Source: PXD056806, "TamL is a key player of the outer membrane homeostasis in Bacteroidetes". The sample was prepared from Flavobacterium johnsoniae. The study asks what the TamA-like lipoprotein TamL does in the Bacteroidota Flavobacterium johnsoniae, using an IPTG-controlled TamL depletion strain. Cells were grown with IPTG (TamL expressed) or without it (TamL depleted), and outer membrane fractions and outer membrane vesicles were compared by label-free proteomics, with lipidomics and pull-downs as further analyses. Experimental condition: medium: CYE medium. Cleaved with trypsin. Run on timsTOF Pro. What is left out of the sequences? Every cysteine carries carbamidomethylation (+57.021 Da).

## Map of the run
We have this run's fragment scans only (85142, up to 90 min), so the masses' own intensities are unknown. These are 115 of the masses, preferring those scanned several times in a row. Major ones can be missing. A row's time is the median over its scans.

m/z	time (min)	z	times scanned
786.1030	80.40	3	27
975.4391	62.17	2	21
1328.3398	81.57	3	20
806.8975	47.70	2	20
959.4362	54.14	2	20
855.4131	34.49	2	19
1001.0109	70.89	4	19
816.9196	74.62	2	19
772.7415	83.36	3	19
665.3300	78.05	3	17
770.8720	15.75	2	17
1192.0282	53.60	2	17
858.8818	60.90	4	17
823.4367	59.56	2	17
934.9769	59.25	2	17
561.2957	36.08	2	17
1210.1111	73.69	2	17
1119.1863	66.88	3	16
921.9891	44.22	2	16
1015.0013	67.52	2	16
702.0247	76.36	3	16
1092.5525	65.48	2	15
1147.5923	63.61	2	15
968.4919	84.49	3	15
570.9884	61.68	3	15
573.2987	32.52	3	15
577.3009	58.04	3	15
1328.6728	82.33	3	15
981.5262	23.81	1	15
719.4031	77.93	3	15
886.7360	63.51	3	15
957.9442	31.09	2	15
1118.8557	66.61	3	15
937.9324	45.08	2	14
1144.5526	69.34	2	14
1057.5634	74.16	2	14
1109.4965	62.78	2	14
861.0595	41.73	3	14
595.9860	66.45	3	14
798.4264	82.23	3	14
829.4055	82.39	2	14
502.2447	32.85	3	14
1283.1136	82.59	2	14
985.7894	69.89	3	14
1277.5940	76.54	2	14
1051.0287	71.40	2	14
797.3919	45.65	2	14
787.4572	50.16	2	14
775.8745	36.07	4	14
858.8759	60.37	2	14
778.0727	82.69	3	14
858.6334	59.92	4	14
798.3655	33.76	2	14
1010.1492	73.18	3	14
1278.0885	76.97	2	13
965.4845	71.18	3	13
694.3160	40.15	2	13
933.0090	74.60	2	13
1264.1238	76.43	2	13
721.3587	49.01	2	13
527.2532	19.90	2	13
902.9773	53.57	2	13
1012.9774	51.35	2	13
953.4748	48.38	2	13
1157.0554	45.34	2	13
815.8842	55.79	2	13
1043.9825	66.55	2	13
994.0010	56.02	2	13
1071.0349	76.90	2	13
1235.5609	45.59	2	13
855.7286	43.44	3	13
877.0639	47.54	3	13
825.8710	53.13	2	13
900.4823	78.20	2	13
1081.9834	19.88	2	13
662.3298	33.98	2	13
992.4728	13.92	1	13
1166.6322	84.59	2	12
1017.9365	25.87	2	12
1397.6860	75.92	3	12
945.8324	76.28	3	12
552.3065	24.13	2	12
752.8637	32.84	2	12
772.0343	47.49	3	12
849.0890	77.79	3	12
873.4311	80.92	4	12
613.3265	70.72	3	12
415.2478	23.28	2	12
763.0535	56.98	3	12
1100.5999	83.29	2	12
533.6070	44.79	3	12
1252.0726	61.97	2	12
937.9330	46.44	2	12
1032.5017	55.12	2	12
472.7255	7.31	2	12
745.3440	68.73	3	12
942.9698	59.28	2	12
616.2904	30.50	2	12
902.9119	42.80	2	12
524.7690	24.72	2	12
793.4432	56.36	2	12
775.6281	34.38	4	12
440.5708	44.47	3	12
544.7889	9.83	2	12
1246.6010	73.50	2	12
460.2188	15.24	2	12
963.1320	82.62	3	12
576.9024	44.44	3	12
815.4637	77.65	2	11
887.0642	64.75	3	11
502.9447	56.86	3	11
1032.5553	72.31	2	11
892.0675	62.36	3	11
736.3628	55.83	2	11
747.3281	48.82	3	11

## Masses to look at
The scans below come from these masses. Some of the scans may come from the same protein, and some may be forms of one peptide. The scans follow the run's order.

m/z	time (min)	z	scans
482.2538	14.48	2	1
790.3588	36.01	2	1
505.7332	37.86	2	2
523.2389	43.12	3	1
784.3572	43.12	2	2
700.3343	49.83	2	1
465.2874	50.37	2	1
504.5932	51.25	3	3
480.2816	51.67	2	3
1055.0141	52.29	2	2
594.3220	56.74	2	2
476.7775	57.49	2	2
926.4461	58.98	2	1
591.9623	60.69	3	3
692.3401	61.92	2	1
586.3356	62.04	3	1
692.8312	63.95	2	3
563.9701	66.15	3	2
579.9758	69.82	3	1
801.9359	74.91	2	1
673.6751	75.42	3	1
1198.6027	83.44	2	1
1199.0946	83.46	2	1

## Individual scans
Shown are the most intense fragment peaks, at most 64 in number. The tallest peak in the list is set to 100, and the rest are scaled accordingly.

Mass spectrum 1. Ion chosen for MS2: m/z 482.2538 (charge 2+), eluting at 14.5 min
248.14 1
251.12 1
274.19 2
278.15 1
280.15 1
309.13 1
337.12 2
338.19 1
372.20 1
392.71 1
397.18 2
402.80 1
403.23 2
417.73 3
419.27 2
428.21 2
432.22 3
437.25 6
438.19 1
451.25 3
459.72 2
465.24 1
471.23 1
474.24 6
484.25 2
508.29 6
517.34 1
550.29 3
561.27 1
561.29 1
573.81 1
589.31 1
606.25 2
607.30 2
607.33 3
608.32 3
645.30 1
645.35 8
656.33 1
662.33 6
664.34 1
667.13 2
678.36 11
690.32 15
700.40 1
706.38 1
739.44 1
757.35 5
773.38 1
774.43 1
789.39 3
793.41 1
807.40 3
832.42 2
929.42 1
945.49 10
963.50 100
Potential peptides:
* ERAGFEVR, confident, 99%
Protein: DNA-directed RNA polymerase subunit beta (rpoB, A5FIJ3)
Peak labels:
  274.19 y2
  397.18 b4-17
  403.23 y3
  417.73 y7(2+)
  550.29 y4
  561.27 b5
  589.31 y5-18
  607.33 y5
  662.33 a6
  678.36 y6
  690.32 b6
  789.39 b7
  963.50 precursor

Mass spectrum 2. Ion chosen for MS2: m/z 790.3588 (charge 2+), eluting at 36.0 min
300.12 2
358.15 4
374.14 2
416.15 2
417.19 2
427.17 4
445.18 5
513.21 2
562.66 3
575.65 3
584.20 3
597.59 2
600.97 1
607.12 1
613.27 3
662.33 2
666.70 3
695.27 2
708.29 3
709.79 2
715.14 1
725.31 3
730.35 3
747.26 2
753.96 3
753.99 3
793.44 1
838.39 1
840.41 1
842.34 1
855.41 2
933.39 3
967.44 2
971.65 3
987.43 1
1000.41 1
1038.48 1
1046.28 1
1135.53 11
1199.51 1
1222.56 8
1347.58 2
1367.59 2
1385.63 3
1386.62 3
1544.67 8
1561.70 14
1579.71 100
Potential peptides:
* GHYSPAEINDDFSK, confident, 99%
Protein: Carboxyl-terminal processing protease (SAMN05444388_101511, A0A1M5GQG6)
Peak labels:
  358.15 b3
  417.19 a4
  427.17 b4-18
  445.18 b4
  613.27 b6
  708.29 y6-17
  725.31 y6
  838.39 y7
  855.41 b8
  967.44 y8
  1038.48 y9
  1135.53 y10
  1199.51 b11
  1222.56 y11
  1367.59 y12-18
  1385.63 y12
  1579.71 precursor

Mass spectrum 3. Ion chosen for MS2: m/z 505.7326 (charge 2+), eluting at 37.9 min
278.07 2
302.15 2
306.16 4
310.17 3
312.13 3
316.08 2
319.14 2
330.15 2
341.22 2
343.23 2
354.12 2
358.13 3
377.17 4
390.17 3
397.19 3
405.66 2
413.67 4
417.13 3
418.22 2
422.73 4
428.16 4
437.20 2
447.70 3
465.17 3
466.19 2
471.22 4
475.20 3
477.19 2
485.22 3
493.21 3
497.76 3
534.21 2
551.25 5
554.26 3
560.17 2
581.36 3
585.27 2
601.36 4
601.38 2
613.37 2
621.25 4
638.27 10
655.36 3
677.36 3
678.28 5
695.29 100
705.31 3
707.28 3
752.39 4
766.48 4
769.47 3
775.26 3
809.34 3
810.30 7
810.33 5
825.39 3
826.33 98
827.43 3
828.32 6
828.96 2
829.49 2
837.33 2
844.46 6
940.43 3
Potential peptides:
* ALMGSNMMR, confident, 99%
Protein: DNA-directed RNA polymerase subunit beta (rpoB, A5FIJ3)
Peak labels:
  302.15 internal LMG
  306.16 y2
  413.67 y7(2+)
  437.20 y3
  534.21 y4-17
  551.25 y4
  621.25 y5-17
  638.27 y5
  678.28 y6-17
  695.29 y6
  705.31 b7
  826.33 y7

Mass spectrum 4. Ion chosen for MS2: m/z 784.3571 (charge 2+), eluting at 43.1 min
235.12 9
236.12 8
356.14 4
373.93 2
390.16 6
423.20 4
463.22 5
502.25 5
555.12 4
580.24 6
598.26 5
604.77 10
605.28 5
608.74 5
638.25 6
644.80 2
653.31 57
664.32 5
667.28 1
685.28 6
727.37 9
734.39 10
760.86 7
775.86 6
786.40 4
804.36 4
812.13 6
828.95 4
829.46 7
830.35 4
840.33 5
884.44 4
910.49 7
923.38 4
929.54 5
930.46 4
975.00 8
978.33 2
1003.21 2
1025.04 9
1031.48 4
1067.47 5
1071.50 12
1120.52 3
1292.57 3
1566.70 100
Potential peptides:
* FDPHTSYFAPEEK, confident, 99%
Protein: Carboxyl-terminal processing protease (SAMN05444388_101511, A0A1M5GQG6)
Peak labels:
  423.20 internal PHTS
  502.25 y4
  598.26 b5
  604.77 y10(2+)
  644.80 y11-17(2+)
  653.31 y11(2+)
  667.28 b6-18
  685.28 b6
  830.35 b7-18
  1071.50 y9
  1292.57 b11

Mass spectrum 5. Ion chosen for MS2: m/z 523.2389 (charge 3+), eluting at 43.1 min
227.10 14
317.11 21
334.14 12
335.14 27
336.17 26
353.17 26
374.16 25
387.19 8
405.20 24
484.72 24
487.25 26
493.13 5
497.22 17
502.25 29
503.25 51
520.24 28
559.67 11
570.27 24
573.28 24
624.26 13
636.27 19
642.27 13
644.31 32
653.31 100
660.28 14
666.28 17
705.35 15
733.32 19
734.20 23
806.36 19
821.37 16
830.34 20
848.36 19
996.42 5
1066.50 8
Potential peptides:
* FDPHTSYFAPEEK, confident, 99%
Protein: Carboxyl-terminal processing protease (SAMN05444388_101511, A0A1M5GQG6)
Peak labels:
  334.14 b6-18(2+)
  336.17 internal PHT
  387.19 y3-18
  405.20 y3
  497.22 b4
  502.25 y4
  573.28 y5
  644.31 y11-18(2+)
  653.31 y11(2+)
  830.34 b7-18
  848.36 b7

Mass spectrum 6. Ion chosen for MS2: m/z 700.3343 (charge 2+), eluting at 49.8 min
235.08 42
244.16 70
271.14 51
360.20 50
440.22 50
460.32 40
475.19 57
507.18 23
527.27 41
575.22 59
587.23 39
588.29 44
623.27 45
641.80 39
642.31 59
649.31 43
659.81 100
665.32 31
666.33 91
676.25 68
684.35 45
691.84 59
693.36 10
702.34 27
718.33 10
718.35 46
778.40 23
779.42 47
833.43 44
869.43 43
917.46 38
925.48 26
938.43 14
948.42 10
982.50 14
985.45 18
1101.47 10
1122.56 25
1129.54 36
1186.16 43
Potential peptides:
* VNGM(+15.99)GFIETPYR, fairly confident, 90%
Protein: DNA-directed RNA polymerase subunit beta (rpoB, A5FIJ3)
Peak labels:
  271.14 b3
  475.19 b5
  641.80 y11-18(2+)
  642.31 y11-18(2+) isotope
  665.32 y5
  691.84 precursor-17(2+)
  718.33 b7-17
  778.40 y6
  925.48 y7
  948.42 b9-17
  982.50 y8
  1129.54 y9

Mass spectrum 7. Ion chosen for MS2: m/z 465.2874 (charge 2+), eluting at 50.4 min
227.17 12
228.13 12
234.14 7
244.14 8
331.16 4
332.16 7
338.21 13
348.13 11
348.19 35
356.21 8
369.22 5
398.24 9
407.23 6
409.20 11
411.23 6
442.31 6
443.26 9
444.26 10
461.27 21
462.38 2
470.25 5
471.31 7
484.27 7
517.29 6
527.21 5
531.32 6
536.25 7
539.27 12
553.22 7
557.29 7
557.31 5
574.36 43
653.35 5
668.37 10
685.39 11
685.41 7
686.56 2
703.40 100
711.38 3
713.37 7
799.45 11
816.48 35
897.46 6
Potential peptides:
* LIELINSK, confident, 98%
Protein: DNA-directed RNA polymerase subunit beta (rpoB, A5FIJ3)
Peak labels:
  227.17 b2
  228.13 internal IN
  234.14 y2
  331.16 y3-17
  338.21 b3-18
  348.19 y3
  356.21 b3
  443.26 y4-18
  461.27 y4
  470.25 internal ELIN
  574.36 y5
  685.39 y6-18
  703.40 y6
  799.45 y7-17
  816.48 y7

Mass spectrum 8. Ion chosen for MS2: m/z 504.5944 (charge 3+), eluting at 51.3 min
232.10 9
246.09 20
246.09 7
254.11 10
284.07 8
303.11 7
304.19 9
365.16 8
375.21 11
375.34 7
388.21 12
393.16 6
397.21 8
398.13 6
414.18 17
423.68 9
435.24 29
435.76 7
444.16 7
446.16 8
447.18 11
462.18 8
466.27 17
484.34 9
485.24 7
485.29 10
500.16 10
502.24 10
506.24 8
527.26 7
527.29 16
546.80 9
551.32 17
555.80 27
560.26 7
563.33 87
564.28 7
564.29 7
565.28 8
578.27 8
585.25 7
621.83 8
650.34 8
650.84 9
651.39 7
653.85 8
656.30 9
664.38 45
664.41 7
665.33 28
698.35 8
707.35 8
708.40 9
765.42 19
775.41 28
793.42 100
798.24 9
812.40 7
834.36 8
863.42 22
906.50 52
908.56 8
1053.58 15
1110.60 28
Potential peptides:
* VNGMGFIETPYRK, confident, 99%
Protein: DNA-directed RNA polymerase subunit beta (rpoB, A5FIJ3)
Peak labels:
  246.09 internal GMG
  254.11 b3-17
  388.21 y6-18(2+)
  393.16 internal GMGF
  397.21 y6(2+)
  466.27 y3
  527.29 y8(2+)
  546.80 y9-18(2+)
  555.80 y9(2+)
  563.33 y4
  664.38 y5
  698.35 y12-17(2+)
  775.41 y6-18
  793.42 y6
  906.50 y7
  1053.58 y8
  1110.60 y9

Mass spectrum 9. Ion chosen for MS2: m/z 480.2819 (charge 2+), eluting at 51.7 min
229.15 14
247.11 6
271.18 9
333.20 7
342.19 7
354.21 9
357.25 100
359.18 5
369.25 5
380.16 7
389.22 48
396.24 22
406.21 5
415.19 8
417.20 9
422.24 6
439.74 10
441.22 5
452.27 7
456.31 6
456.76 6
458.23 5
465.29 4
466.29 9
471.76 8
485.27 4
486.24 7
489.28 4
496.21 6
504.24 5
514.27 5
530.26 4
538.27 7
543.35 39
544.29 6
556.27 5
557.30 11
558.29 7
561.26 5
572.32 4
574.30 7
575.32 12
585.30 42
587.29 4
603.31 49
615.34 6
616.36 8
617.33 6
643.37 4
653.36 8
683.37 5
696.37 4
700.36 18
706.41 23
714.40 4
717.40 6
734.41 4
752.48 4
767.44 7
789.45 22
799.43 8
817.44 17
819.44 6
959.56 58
Potential peptides:
* GLT(-18.01)YSVPLK, fairly confident, 90%
Protein: DNA-directed RNA polymerase subunit beta (rpoB, A5FIJ3)
Peak labels:
  247.11 internal T(-18.01)Y
  357.25 y3
  456.31 y4
  471.76 precursor-17(2+)
  486.24 b5-18
  504.24 b5
  543.35 y5
  575.32 a6
  585.30 b6-18
  603.31 b6
  700.36 b7
  706.41 y6
  789.45 y7
  959.56 precursor

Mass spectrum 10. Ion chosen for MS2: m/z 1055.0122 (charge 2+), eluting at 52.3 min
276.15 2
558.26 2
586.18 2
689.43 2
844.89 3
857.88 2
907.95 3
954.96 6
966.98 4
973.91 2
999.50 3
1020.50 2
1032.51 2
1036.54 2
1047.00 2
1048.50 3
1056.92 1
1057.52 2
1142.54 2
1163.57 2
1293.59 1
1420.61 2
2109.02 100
Potential peptides:
* SLPYEVQEMNNDATLKEK, fairly confident, 90%
Protein: Carboxyl-terminal processing protease (SAMN05444388_101511, A0A1M5GQG6)
Peak labels:
  276.15 y2
  689.43 y6
  954.96 y16(2+)
  1032.51 y9
  1163.57 y10
  1420.61 b12
  2109.02 precursor

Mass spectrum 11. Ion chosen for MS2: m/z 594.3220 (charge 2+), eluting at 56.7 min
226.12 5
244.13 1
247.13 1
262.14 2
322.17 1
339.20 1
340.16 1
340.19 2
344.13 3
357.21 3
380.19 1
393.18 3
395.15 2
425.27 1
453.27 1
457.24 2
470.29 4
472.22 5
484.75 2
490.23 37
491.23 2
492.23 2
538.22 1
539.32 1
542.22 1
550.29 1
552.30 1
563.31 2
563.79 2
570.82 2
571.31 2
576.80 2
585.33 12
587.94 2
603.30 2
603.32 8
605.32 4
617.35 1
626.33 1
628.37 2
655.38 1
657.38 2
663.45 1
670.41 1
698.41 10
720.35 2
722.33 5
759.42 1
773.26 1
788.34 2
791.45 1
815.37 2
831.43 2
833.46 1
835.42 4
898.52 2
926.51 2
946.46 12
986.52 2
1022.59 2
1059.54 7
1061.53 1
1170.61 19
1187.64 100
Potential peptides:
* KLDLDIPMDK, confident, 99%
Protein: DNA-directed RNA polymerase subunit beta (rpoB, A5FIJ3)
Peak labels:
  244.13 y2-18
  262.14 y2
  339.20 b3-18
  340.19 b3-17
  344.13 internal PMD
  357.21 b3
  393.18 y3
  453.27 b4-17
  470.29 b4
  472.22 y4-18
  490.23 y4
  585.33 b5
  603.32 y5
  698.41 b6
  831.43 y7
  926.51 b8
  946.46 y8
  1059.54 y9
  1187.64 precursor

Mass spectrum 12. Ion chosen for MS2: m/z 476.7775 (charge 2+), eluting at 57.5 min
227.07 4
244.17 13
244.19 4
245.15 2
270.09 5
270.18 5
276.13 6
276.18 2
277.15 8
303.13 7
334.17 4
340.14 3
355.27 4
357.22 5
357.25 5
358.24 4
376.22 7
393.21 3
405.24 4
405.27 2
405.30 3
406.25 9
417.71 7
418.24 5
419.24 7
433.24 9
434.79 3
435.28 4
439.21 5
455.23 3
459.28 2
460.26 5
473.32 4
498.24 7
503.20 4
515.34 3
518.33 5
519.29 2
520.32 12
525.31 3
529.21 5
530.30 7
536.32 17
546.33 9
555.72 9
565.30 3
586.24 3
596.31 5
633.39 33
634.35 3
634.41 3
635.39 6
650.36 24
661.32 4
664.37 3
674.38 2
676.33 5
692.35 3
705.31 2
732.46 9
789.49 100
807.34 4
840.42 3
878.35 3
Potential peptides:
* YGVIYLPK, confident, 99%
Protein: Carboxyl-terminal processing protease (SAMN05444388_101511, A0A1M5GQG6)
Peak labels:
  244.17 y2
  270.18 internal GVI
  277.15 internal IY
  357.25 y3
  376.22 internal VIY
  433.24 b4
  520.32 y4
  596.31 b5
  633.39 y5
  732.46 y6
  789.49 y7

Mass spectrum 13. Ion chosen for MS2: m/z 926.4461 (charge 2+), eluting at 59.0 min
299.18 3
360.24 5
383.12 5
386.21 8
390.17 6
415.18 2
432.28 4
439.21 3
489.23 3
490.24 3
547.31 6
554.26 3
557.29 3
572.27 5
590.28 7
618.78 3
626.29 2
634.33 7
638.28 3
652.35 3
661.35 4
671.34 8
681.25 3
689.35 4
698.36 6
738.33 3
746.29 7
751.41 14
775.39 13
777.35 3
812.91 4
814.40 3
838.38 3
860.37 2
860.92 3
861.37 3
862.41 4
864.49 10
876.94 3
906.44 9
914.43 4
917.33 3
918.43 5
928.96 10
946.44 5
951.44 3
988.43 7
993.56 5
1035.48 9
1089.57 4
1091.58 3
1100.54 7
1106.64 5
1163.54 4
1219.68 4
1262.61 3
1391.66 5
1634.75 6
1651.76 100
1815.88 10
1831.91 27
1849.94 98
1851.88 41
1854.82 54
Potential peptides:
* SLPYEVQEMNNDATLK, confident, 99%
Protein: Carboxyl-terminal processing protease (SAMN05444388_101511, A0A1M5GQG6)
Peak labels:
  390.17 internal PYE
  432.28 y4
  547.31 y5
  572.27 b5-18
  590.28 b5
  661.35 y6
  671.34 b6-18
  689.35 b6
  775.39 y7
  906.44 y8
  946.44 b8
  1035.48 y9
  1163.54 y10
  1262.61 y11
  1391.66 y12
  1634.75 y14-17
  1651.76 y14
  1851.88 precursor

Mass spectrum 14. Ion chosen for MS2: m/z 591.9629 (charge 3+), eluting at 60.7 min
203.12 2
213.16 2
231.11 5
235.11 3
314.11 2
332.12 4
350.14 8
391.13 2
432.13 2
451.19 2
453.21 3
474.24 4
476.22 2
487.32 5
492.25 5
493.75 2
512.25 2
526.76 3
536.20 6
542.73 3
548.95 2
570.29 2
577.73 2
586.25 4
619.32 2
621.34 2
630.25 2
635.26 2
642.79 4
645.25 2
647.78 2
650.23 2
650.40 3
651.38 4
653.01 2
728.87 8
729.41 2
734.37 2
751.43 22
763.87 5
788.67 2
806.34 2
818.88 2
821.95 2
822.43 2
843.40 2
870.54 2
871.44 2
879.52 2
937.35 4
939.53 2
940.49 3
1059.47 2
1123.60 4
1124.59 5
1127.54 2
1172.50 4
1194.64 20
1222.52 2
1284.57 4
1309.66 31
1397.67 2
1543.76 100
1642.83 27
Potential peptides:
* MVSFDADEKTYNLIK, confident, 99%
Protein: DNA-directed RNA polymerase subunit beta (rpoB, A5FIJ3)
Peak labels:
  203.12 a2
  231.11 b2
  235.11 internal SF
  332.12 internal SFD-18
  350.14 internal SFD
  487.32 y4
  492.25 internal TYNL
  728.87 y12(2+)
  751.43 y6
  763.87 y13-17(2+)
  879.52 y7
  1123.60 y9
  1124.59 y9 isotope
  1194.64 y10
  1309.66 y11
  1543.76 y13
  1642.83 y14

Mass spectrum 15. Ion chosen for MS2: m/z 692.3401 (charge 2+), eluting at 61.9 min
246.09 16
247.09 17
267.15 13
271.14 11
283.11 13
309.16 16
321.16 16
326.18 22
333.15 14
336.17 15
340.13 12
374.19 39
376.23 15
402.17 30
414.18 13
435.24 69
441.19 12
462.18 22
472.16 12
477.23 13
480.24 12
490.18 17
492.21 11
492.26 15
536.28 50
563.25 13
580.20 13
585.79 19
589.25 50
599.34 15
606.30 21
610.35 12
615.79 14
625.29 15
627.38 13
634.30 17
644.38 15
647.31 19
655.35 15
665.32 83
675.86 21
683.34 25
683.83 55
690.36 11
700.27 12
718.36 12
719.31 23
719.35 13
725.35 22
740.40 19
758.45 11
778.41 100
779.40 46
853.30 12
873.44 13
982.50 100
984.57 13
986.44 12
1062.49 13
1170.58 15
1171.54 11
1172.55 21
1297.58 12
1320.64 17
Against scan 6, this peptide measures about 15.99 Da lighter. Recurring here: scan 6's b3, y5, y6 and y8.
Potential peptides:
* VNGMGFIETPYR, confident, 99%
Protein: DNA-directed RNA polymerase subunit beta (rpoB, A5FIJ3)
Peak labels:
  246.09 internal GMG
  271.14 b3
  321.16 y2-17
  374.19 a4
  402.17 b4
  435.24 y3
  441.19 b5-18
  536.28 y4
  585.79 y10(2+)
  589.25 b6-17
  634.30 y11-17(2+)
  647.31 y5-18
  665.32 y5
  683.34 precursor-18(2+)
  683.83 precursor-17(2+)
  719.35 b7
  778.41 y6
  982.50 y8
  1170.58 y10

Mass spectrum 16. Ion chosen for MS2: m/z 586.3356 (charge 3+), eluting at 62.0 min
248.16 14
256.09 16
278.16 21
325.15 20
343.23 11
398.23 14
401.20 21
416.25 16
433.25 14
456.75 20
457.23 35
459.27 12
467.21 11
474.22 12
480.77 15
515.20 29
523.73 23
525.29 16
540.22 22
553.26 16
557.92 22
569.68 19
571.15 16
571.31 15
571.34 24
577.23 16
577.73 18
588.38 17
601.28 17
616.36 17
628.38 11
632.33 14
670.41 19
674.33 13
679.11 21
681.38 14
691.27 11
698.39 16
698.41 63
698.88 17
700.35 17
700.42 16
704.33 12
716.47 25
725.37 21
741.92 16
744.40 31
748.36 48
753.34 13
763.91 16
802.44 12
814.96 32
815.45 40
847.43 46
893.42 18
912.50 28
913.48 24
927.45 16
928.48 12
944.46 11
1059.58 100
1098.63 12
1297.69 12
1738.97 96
Potential peptides:
* KLDLDIPMDKQVLTK, confident, 99%
Protein: DNA-directed RNA polymerase subunit beta (rpoB, A5FIJ3)
Peak labels:
  248.16 y2
  343.23 y3-18
  398.23 b7(2+)
  416.25 y7(2+)
  457.23 internal LDLD
  571.34 y5-17
  588.38 y5
  681.38 b6-17
  698.41 b6
  698.88 b12(2+)
  716.47 y6
  814.96 y14(2+)
  1059.58 y9
  1297.69 b11
Probably mixed in: HIGPDLDVPAGDIGVGAR [z=3] - y5 459.27, y8 744.40, b7 748.36, b8 847.43

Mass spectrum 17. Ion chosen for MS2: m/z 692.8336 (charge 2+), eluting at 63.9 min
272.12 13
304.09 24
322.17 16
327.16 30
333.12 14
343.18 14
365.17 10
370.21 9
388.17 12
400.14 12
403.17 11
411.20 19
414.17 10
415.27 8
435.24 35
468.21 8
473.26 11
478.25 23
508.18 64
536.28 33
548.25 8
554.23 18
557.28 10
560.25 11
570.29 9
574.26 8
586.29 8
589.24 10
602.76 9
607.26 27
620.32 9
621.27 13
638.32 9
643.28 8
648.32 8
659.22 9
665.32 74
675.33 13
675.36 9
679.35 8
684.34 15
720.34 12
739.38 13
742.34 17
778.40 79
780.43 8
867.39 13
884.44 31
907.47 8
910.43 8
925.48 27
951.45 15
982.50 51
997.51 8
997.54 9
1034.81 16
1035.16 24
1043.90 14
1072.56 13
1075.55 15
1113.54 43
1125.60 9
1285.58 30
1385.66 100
Compared with scan 15, the neutral mass is about 0.99 Da heavier. Shared peaks include scan 15's y3, y4, y5, y6 and y8. Moved by the same mass: scan 15's b3 to 272.12, b4 to 403.17, b7 to 720.34.
Potential peptides:
* VN(+0.98)GMGFIETPYR, confident, 98%
Protein: DNA-directed RNA polymerase subunit beta (rpoB, A5FIJ3)
Peak labels:
  272.12 b3
  403.17 b4
  435.24 y3
  536.28 y4
  557.28 y9(2+)
  589.24 b6-18
  607.26 b6
  665.32 y5
  720.34 b7
  778.40 y6
  907.47 y7-18
  925.48 y7
  982.50 y8
  1113.54 y9
  1285.58 y11

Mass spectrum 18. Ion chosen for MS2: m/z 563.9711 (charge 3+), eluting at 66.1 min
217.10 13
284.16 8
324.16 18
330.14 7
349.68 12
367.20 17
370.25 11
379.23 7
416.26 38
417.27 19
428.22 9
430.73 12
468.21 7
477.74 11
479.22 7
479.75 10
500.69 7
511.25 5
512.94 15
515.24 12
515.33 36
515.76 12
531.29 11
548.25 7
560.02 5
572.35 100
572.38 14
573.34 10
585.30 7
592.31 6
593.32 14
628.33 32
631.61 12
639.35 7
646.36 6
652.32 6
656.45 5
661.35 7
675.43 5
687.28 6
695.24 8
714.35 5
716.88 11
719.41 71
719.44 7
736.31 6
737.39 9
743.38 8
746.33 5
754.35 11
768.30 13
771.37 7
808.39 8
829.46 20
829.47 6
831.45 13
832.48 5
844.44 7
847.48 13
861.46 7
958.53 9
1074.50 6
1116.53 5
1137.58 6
Potential peptides:
* TVGEQLSQQFGVGLAR, confident, 99%
Protein: DNA-directed RNA polymerase subunit beta (rpoB, A5FIJ3)
Peak labels:
  416.26 y4
  428.22 internal GEQL
  479.75 y9-17(2+)
  515.24 b5
  515.33 y5
  572.35 y6
  628.33 b6
  716.88 y13(2+)
  719.41 y7
  847.48 y8
  958.53 y9-17

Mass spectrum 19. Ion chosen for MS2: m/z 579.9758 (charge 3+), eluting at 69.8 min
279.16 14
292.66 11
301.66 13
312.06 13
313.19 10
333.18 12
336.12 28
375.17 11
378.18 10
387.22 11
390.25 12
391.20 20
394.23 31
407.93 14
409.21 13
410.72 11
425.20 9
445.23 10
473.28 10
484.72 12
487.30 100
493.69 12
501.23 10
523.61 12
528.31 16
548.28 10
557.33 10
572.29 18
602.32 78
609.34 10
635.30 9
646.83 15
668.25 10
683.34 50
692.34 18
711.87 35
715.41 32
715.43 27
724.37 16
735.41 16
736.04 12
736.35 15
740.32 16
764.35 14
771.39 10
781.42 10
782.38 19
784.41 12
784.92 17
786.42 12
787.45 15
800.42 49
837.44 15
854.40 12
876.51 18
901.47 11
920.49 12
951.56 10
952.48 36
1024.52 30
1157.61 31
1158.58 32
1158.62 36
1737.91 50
Potential peptides:
* GIFKDYIDALDPSKR, confident, 99%
Protein: Carboxyl-terminal processing protease (SAMN05444388_101511, A0A1M5GQG6)
Peak labels:
  292.66 y5-18(2+)
  313.19 internal PSK
  390.25 y3
  391.20 internal FKD
  410.72 b7-17(2+)
  487.30 y4
  602.32 y5
  646.83 y11(2+)
  715.41 y6
  724.37 b6
  784.41 y13(2+)
  837.44 b7
  901.47 y8
  952.48 b8
  1737.91 precursor

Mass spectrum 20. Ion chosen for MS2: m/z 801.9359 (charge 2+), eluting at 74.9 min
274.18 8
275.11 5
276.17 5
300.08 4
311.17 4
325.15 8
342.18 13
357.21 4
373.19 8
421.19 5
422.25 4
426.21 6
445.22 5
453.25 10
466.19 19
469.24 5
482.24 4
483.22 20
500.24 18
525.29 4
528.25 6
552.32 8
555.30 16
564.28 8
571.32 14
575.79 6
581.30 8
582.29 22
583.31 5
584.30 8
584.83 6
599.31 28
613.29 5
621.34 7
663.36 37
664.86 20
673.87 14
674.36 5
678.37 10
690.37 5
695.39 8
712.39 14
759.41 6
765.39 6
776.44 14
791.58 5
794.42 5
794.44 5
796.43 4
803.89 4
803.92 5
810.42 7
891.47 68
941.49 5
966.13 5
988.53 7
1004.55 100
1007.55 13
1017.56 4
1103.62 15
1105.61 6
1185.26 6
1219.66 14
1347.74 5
Potential peptides:
* GTVQNVLDLNQFVR, fairly confident, 90%
Protein: Carboxyl-terminal processing protease (SAMN05444388_101511, A0A1M5GQG6)
Peak labels:
  274.18 y2
  342.18 internal VQN
  482.24 b5-18
  483.22 b5-17
  500.24 b5
  552.32 y9(2+)
  571.32 a6
  581.30 b6-18
  582.29 b6-17
  599.31 b6
  663.36 y5
  664.86 y11-17(2+)
  712.39 b7
  759.41 y6-17
  776.44 y6
  891.47 y7
  1004.55 y8
  1103.62 y9

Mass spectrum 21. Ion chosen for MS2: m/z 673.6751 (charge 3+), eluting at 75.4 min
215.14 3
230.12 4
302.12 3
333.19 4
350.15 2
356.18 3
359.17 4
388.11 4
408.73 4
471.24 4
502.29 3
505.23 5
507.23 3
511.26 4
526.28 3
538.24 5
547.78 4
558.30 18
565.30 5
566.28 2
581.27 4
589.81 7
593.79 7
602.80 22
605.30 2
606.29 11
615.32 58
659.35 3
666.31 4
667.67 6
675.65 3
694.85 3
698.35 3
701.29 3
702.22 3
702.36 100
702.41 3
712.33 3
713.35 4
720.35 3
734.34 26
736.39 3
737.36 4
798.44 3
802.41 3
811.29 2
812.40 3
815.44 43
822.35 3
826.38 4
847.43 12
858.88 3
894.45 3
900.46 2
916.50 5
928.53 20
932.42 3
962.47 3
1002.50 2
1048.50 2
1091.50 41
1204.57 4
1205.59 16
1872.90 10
Potential peptides:
* KNDFTQIDELISGGPAWK, confident, 99%
Protein: Carboxyl-terminal processing protease (SAMN05444388_101511, A0A1M5GQG6)
Peak labels:
  230.12 internal TQ
  333.19 y2
  505.23 b4
  558.30 y5
  593.79 b10-18(2+)
  602.80 b10(2+)
  606.29 b5
  615.32 y6
  667.67 precursor-18(3+)
  702.36 y7
  734.34 b6
  815.44 y8
  847.43 b7
  928.53 y9
  962.47 b8
  1091.50 b9
  1204.57 b10
  1872.90 b17

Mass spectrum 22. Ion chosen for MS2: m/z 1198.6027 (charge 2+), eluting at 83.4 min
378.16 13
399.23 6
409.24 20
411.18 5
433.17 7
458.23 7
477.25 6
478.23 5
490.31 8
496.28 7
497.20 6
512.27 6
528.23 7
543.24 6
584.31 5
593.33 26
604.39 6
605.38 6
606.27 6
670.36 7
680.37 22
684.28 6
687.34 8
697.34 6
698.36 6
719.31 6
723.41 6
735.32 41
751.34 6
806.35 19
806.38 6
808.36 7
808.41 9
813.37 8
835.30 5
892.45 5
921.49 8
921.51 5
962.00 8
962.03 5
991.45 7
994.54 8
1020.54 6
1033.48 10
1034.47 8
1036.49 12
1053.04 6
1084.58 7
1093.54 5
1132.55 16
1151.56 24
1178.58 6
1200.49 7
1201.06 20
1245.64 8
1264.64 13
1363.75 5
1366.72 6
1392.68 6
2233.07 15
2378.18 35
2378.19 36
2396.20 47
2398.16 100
Potential peptides:
* DVYVEEALNVLDDLQSPSYVK, confident, 99%
Protein: Carboxyl-terminal processing protease (SAMN05444388_101511, A0A1M5GQG6)
Peak labels:
  378.16 b3
  409.24 y3
  496.28 y4
  593.33 y5
  606.27 b5
  680.37 y6
  735.32 b6
  806.35 b7
  808.41 y7
  921.51 y8
  1033.48 b9
  1132.55 b10
  1151.56 y10
  1245.64 b11
  1264.64 y11
  2233.07 b20-17
  2396.20 precursor

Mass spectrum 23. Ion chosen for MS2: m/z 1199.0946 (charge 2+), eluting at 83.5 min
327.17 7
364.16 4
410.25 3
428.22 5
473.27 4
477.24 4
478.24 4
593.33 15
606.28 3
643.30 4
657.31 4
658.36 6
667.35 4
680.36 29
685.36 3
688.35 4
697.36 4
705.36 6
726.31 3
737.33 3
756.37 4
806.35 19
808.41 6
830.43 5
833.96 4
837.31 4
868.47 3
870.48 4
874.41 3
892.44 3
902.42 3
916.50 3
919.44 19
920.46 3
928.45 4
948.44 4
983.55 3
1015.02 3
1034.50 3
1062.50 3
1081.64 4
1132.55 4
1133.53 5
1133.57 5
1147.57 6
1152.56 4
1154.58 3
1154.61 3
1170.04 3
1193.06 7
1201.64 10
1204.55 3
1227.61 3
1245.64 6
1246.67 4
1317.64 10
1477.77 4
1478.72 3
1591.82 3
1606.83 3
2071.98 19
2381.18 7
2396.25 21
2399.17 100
Potential peptides:
* DVYVEEALNVLDDLQSPSYVK selected as M+1, doubtful, 35%
* DVYVEEALNVLDDLQ(+0.98)SPSYVK, doubtful, 30%
Either deamidation, or the instrument picked a heavier isotope.
Protein: Carboxyl-terminal processing protease (SAMN05444388_101511, A0A1M5GQG6), if the peptide is right
Peak labels (best match):
  477.24 b4
  593.33 y5
  606.28 b5
  680.36 y6
  806.35 b7
  808.41 y7
  919.44 b8
  1132.55 b10
  1133.53 y10-18
  1227.61 b11-18
  1245.64 b11
  1477.77 y13

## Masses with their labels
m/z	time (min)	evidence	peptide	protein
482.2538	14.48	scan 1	ERAGFEVR	rpoB
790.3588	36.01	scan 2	GHYSPAEINDDFSK	Carboxyl-terminal processing protease (A0A1M5GQG6)
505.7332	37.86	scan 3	ALMGSNMMR	rpoB
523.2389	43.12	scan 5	FDPHTSYFAPEEK	Carboxyl-terminal processing protease (A0A1M5GQG6)
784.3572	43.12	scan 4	FDPHTSYFAPEEK	Carboxyl-terminal processing protease (A0A1M5GQG6)
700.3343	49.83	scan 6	VNGM(+15.99)GFIETPYR	rpoB
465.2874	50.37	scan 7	LIELINSK	rpoB
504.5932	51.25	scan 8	VNGMGFIETPYRK	rpoB
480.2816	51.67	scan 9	GLT(-18.01)YSVPLK	rpoB
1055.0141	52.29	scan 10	SLPYEVQEMNNDATLKEK	Carboxyl-terminal processing protease (A0A1M5GQG6)
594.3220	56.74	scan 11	KLDLDIPMDK	rpoB
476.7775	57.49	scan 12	YGVIYLPK	Carboxyl-terminal processing protease (A0A1M5GQG6)
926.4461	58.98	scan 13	SLPYEVQEMNNDATLK	Carboxyl-terminal processing protease (A0A1M5GQG6)
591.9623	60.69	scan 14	MVSFDADEKTYNLIK	rpoB
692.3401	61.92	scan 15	VNGMGFIETPYR	rpoB
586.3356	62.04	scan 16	KLDLDIPMDKQVLTK	rpoB
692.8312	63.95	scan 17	VN(+0.98)GMGFIETPYR	rpoB
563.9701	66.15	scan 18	TVGEQLSQQFGVGLAR	rpoB
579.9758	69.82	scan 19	GIFKDYIDALDPSKR	Carboxyl-terminal processing protease (A0A1M5GQG6)
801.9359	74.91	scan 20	GTVQNVLDLNQFVR	Carboxyl-terminal processing protease (A0A1M5GQG6)
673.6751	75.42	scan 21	KNDFTQIDELISGGPAWK	Carboxyl-terminal processing protease (A0A1M5GQG6)
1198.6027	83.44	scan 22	DVYVEEALNVLDDLQSPSYVK	Carboxyl-terminal processing protease (A0A1M5GQG6)
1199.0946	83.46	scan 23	DVYVEEALNVLDDLQSPSYVK selected as M+1 (only a guess)	Carboxyl-terminal processing protease (A0A1M5GQG6), if the peptide is right

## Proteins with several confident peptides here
- Scans 1, 3, 6, 7, 8, 9, 11, 14, 15, 16, 17 and 18: 10 peptides of DNA-directed RNA polymerase subunit beta (rpoB, A5FIJ3). These scans cover residues 89-97, 368-382, 392-399, 415-430, 501-508, 541-553, 641-649 and 706-720 of its 1270 residues.
- Scans 2, 4, 5, 10, 12, 13, 19, 20, 21 and 22: 9 peptides of Carboxyl-terminal processing protease (SAMN05444388_101511, A0A1M5GQG6). These scans cover residues 57-85, 244-256, 277-294, 377-384, 507-520, 664-681 and 692-712 of its 727 residues. Scan 23 may belong here too.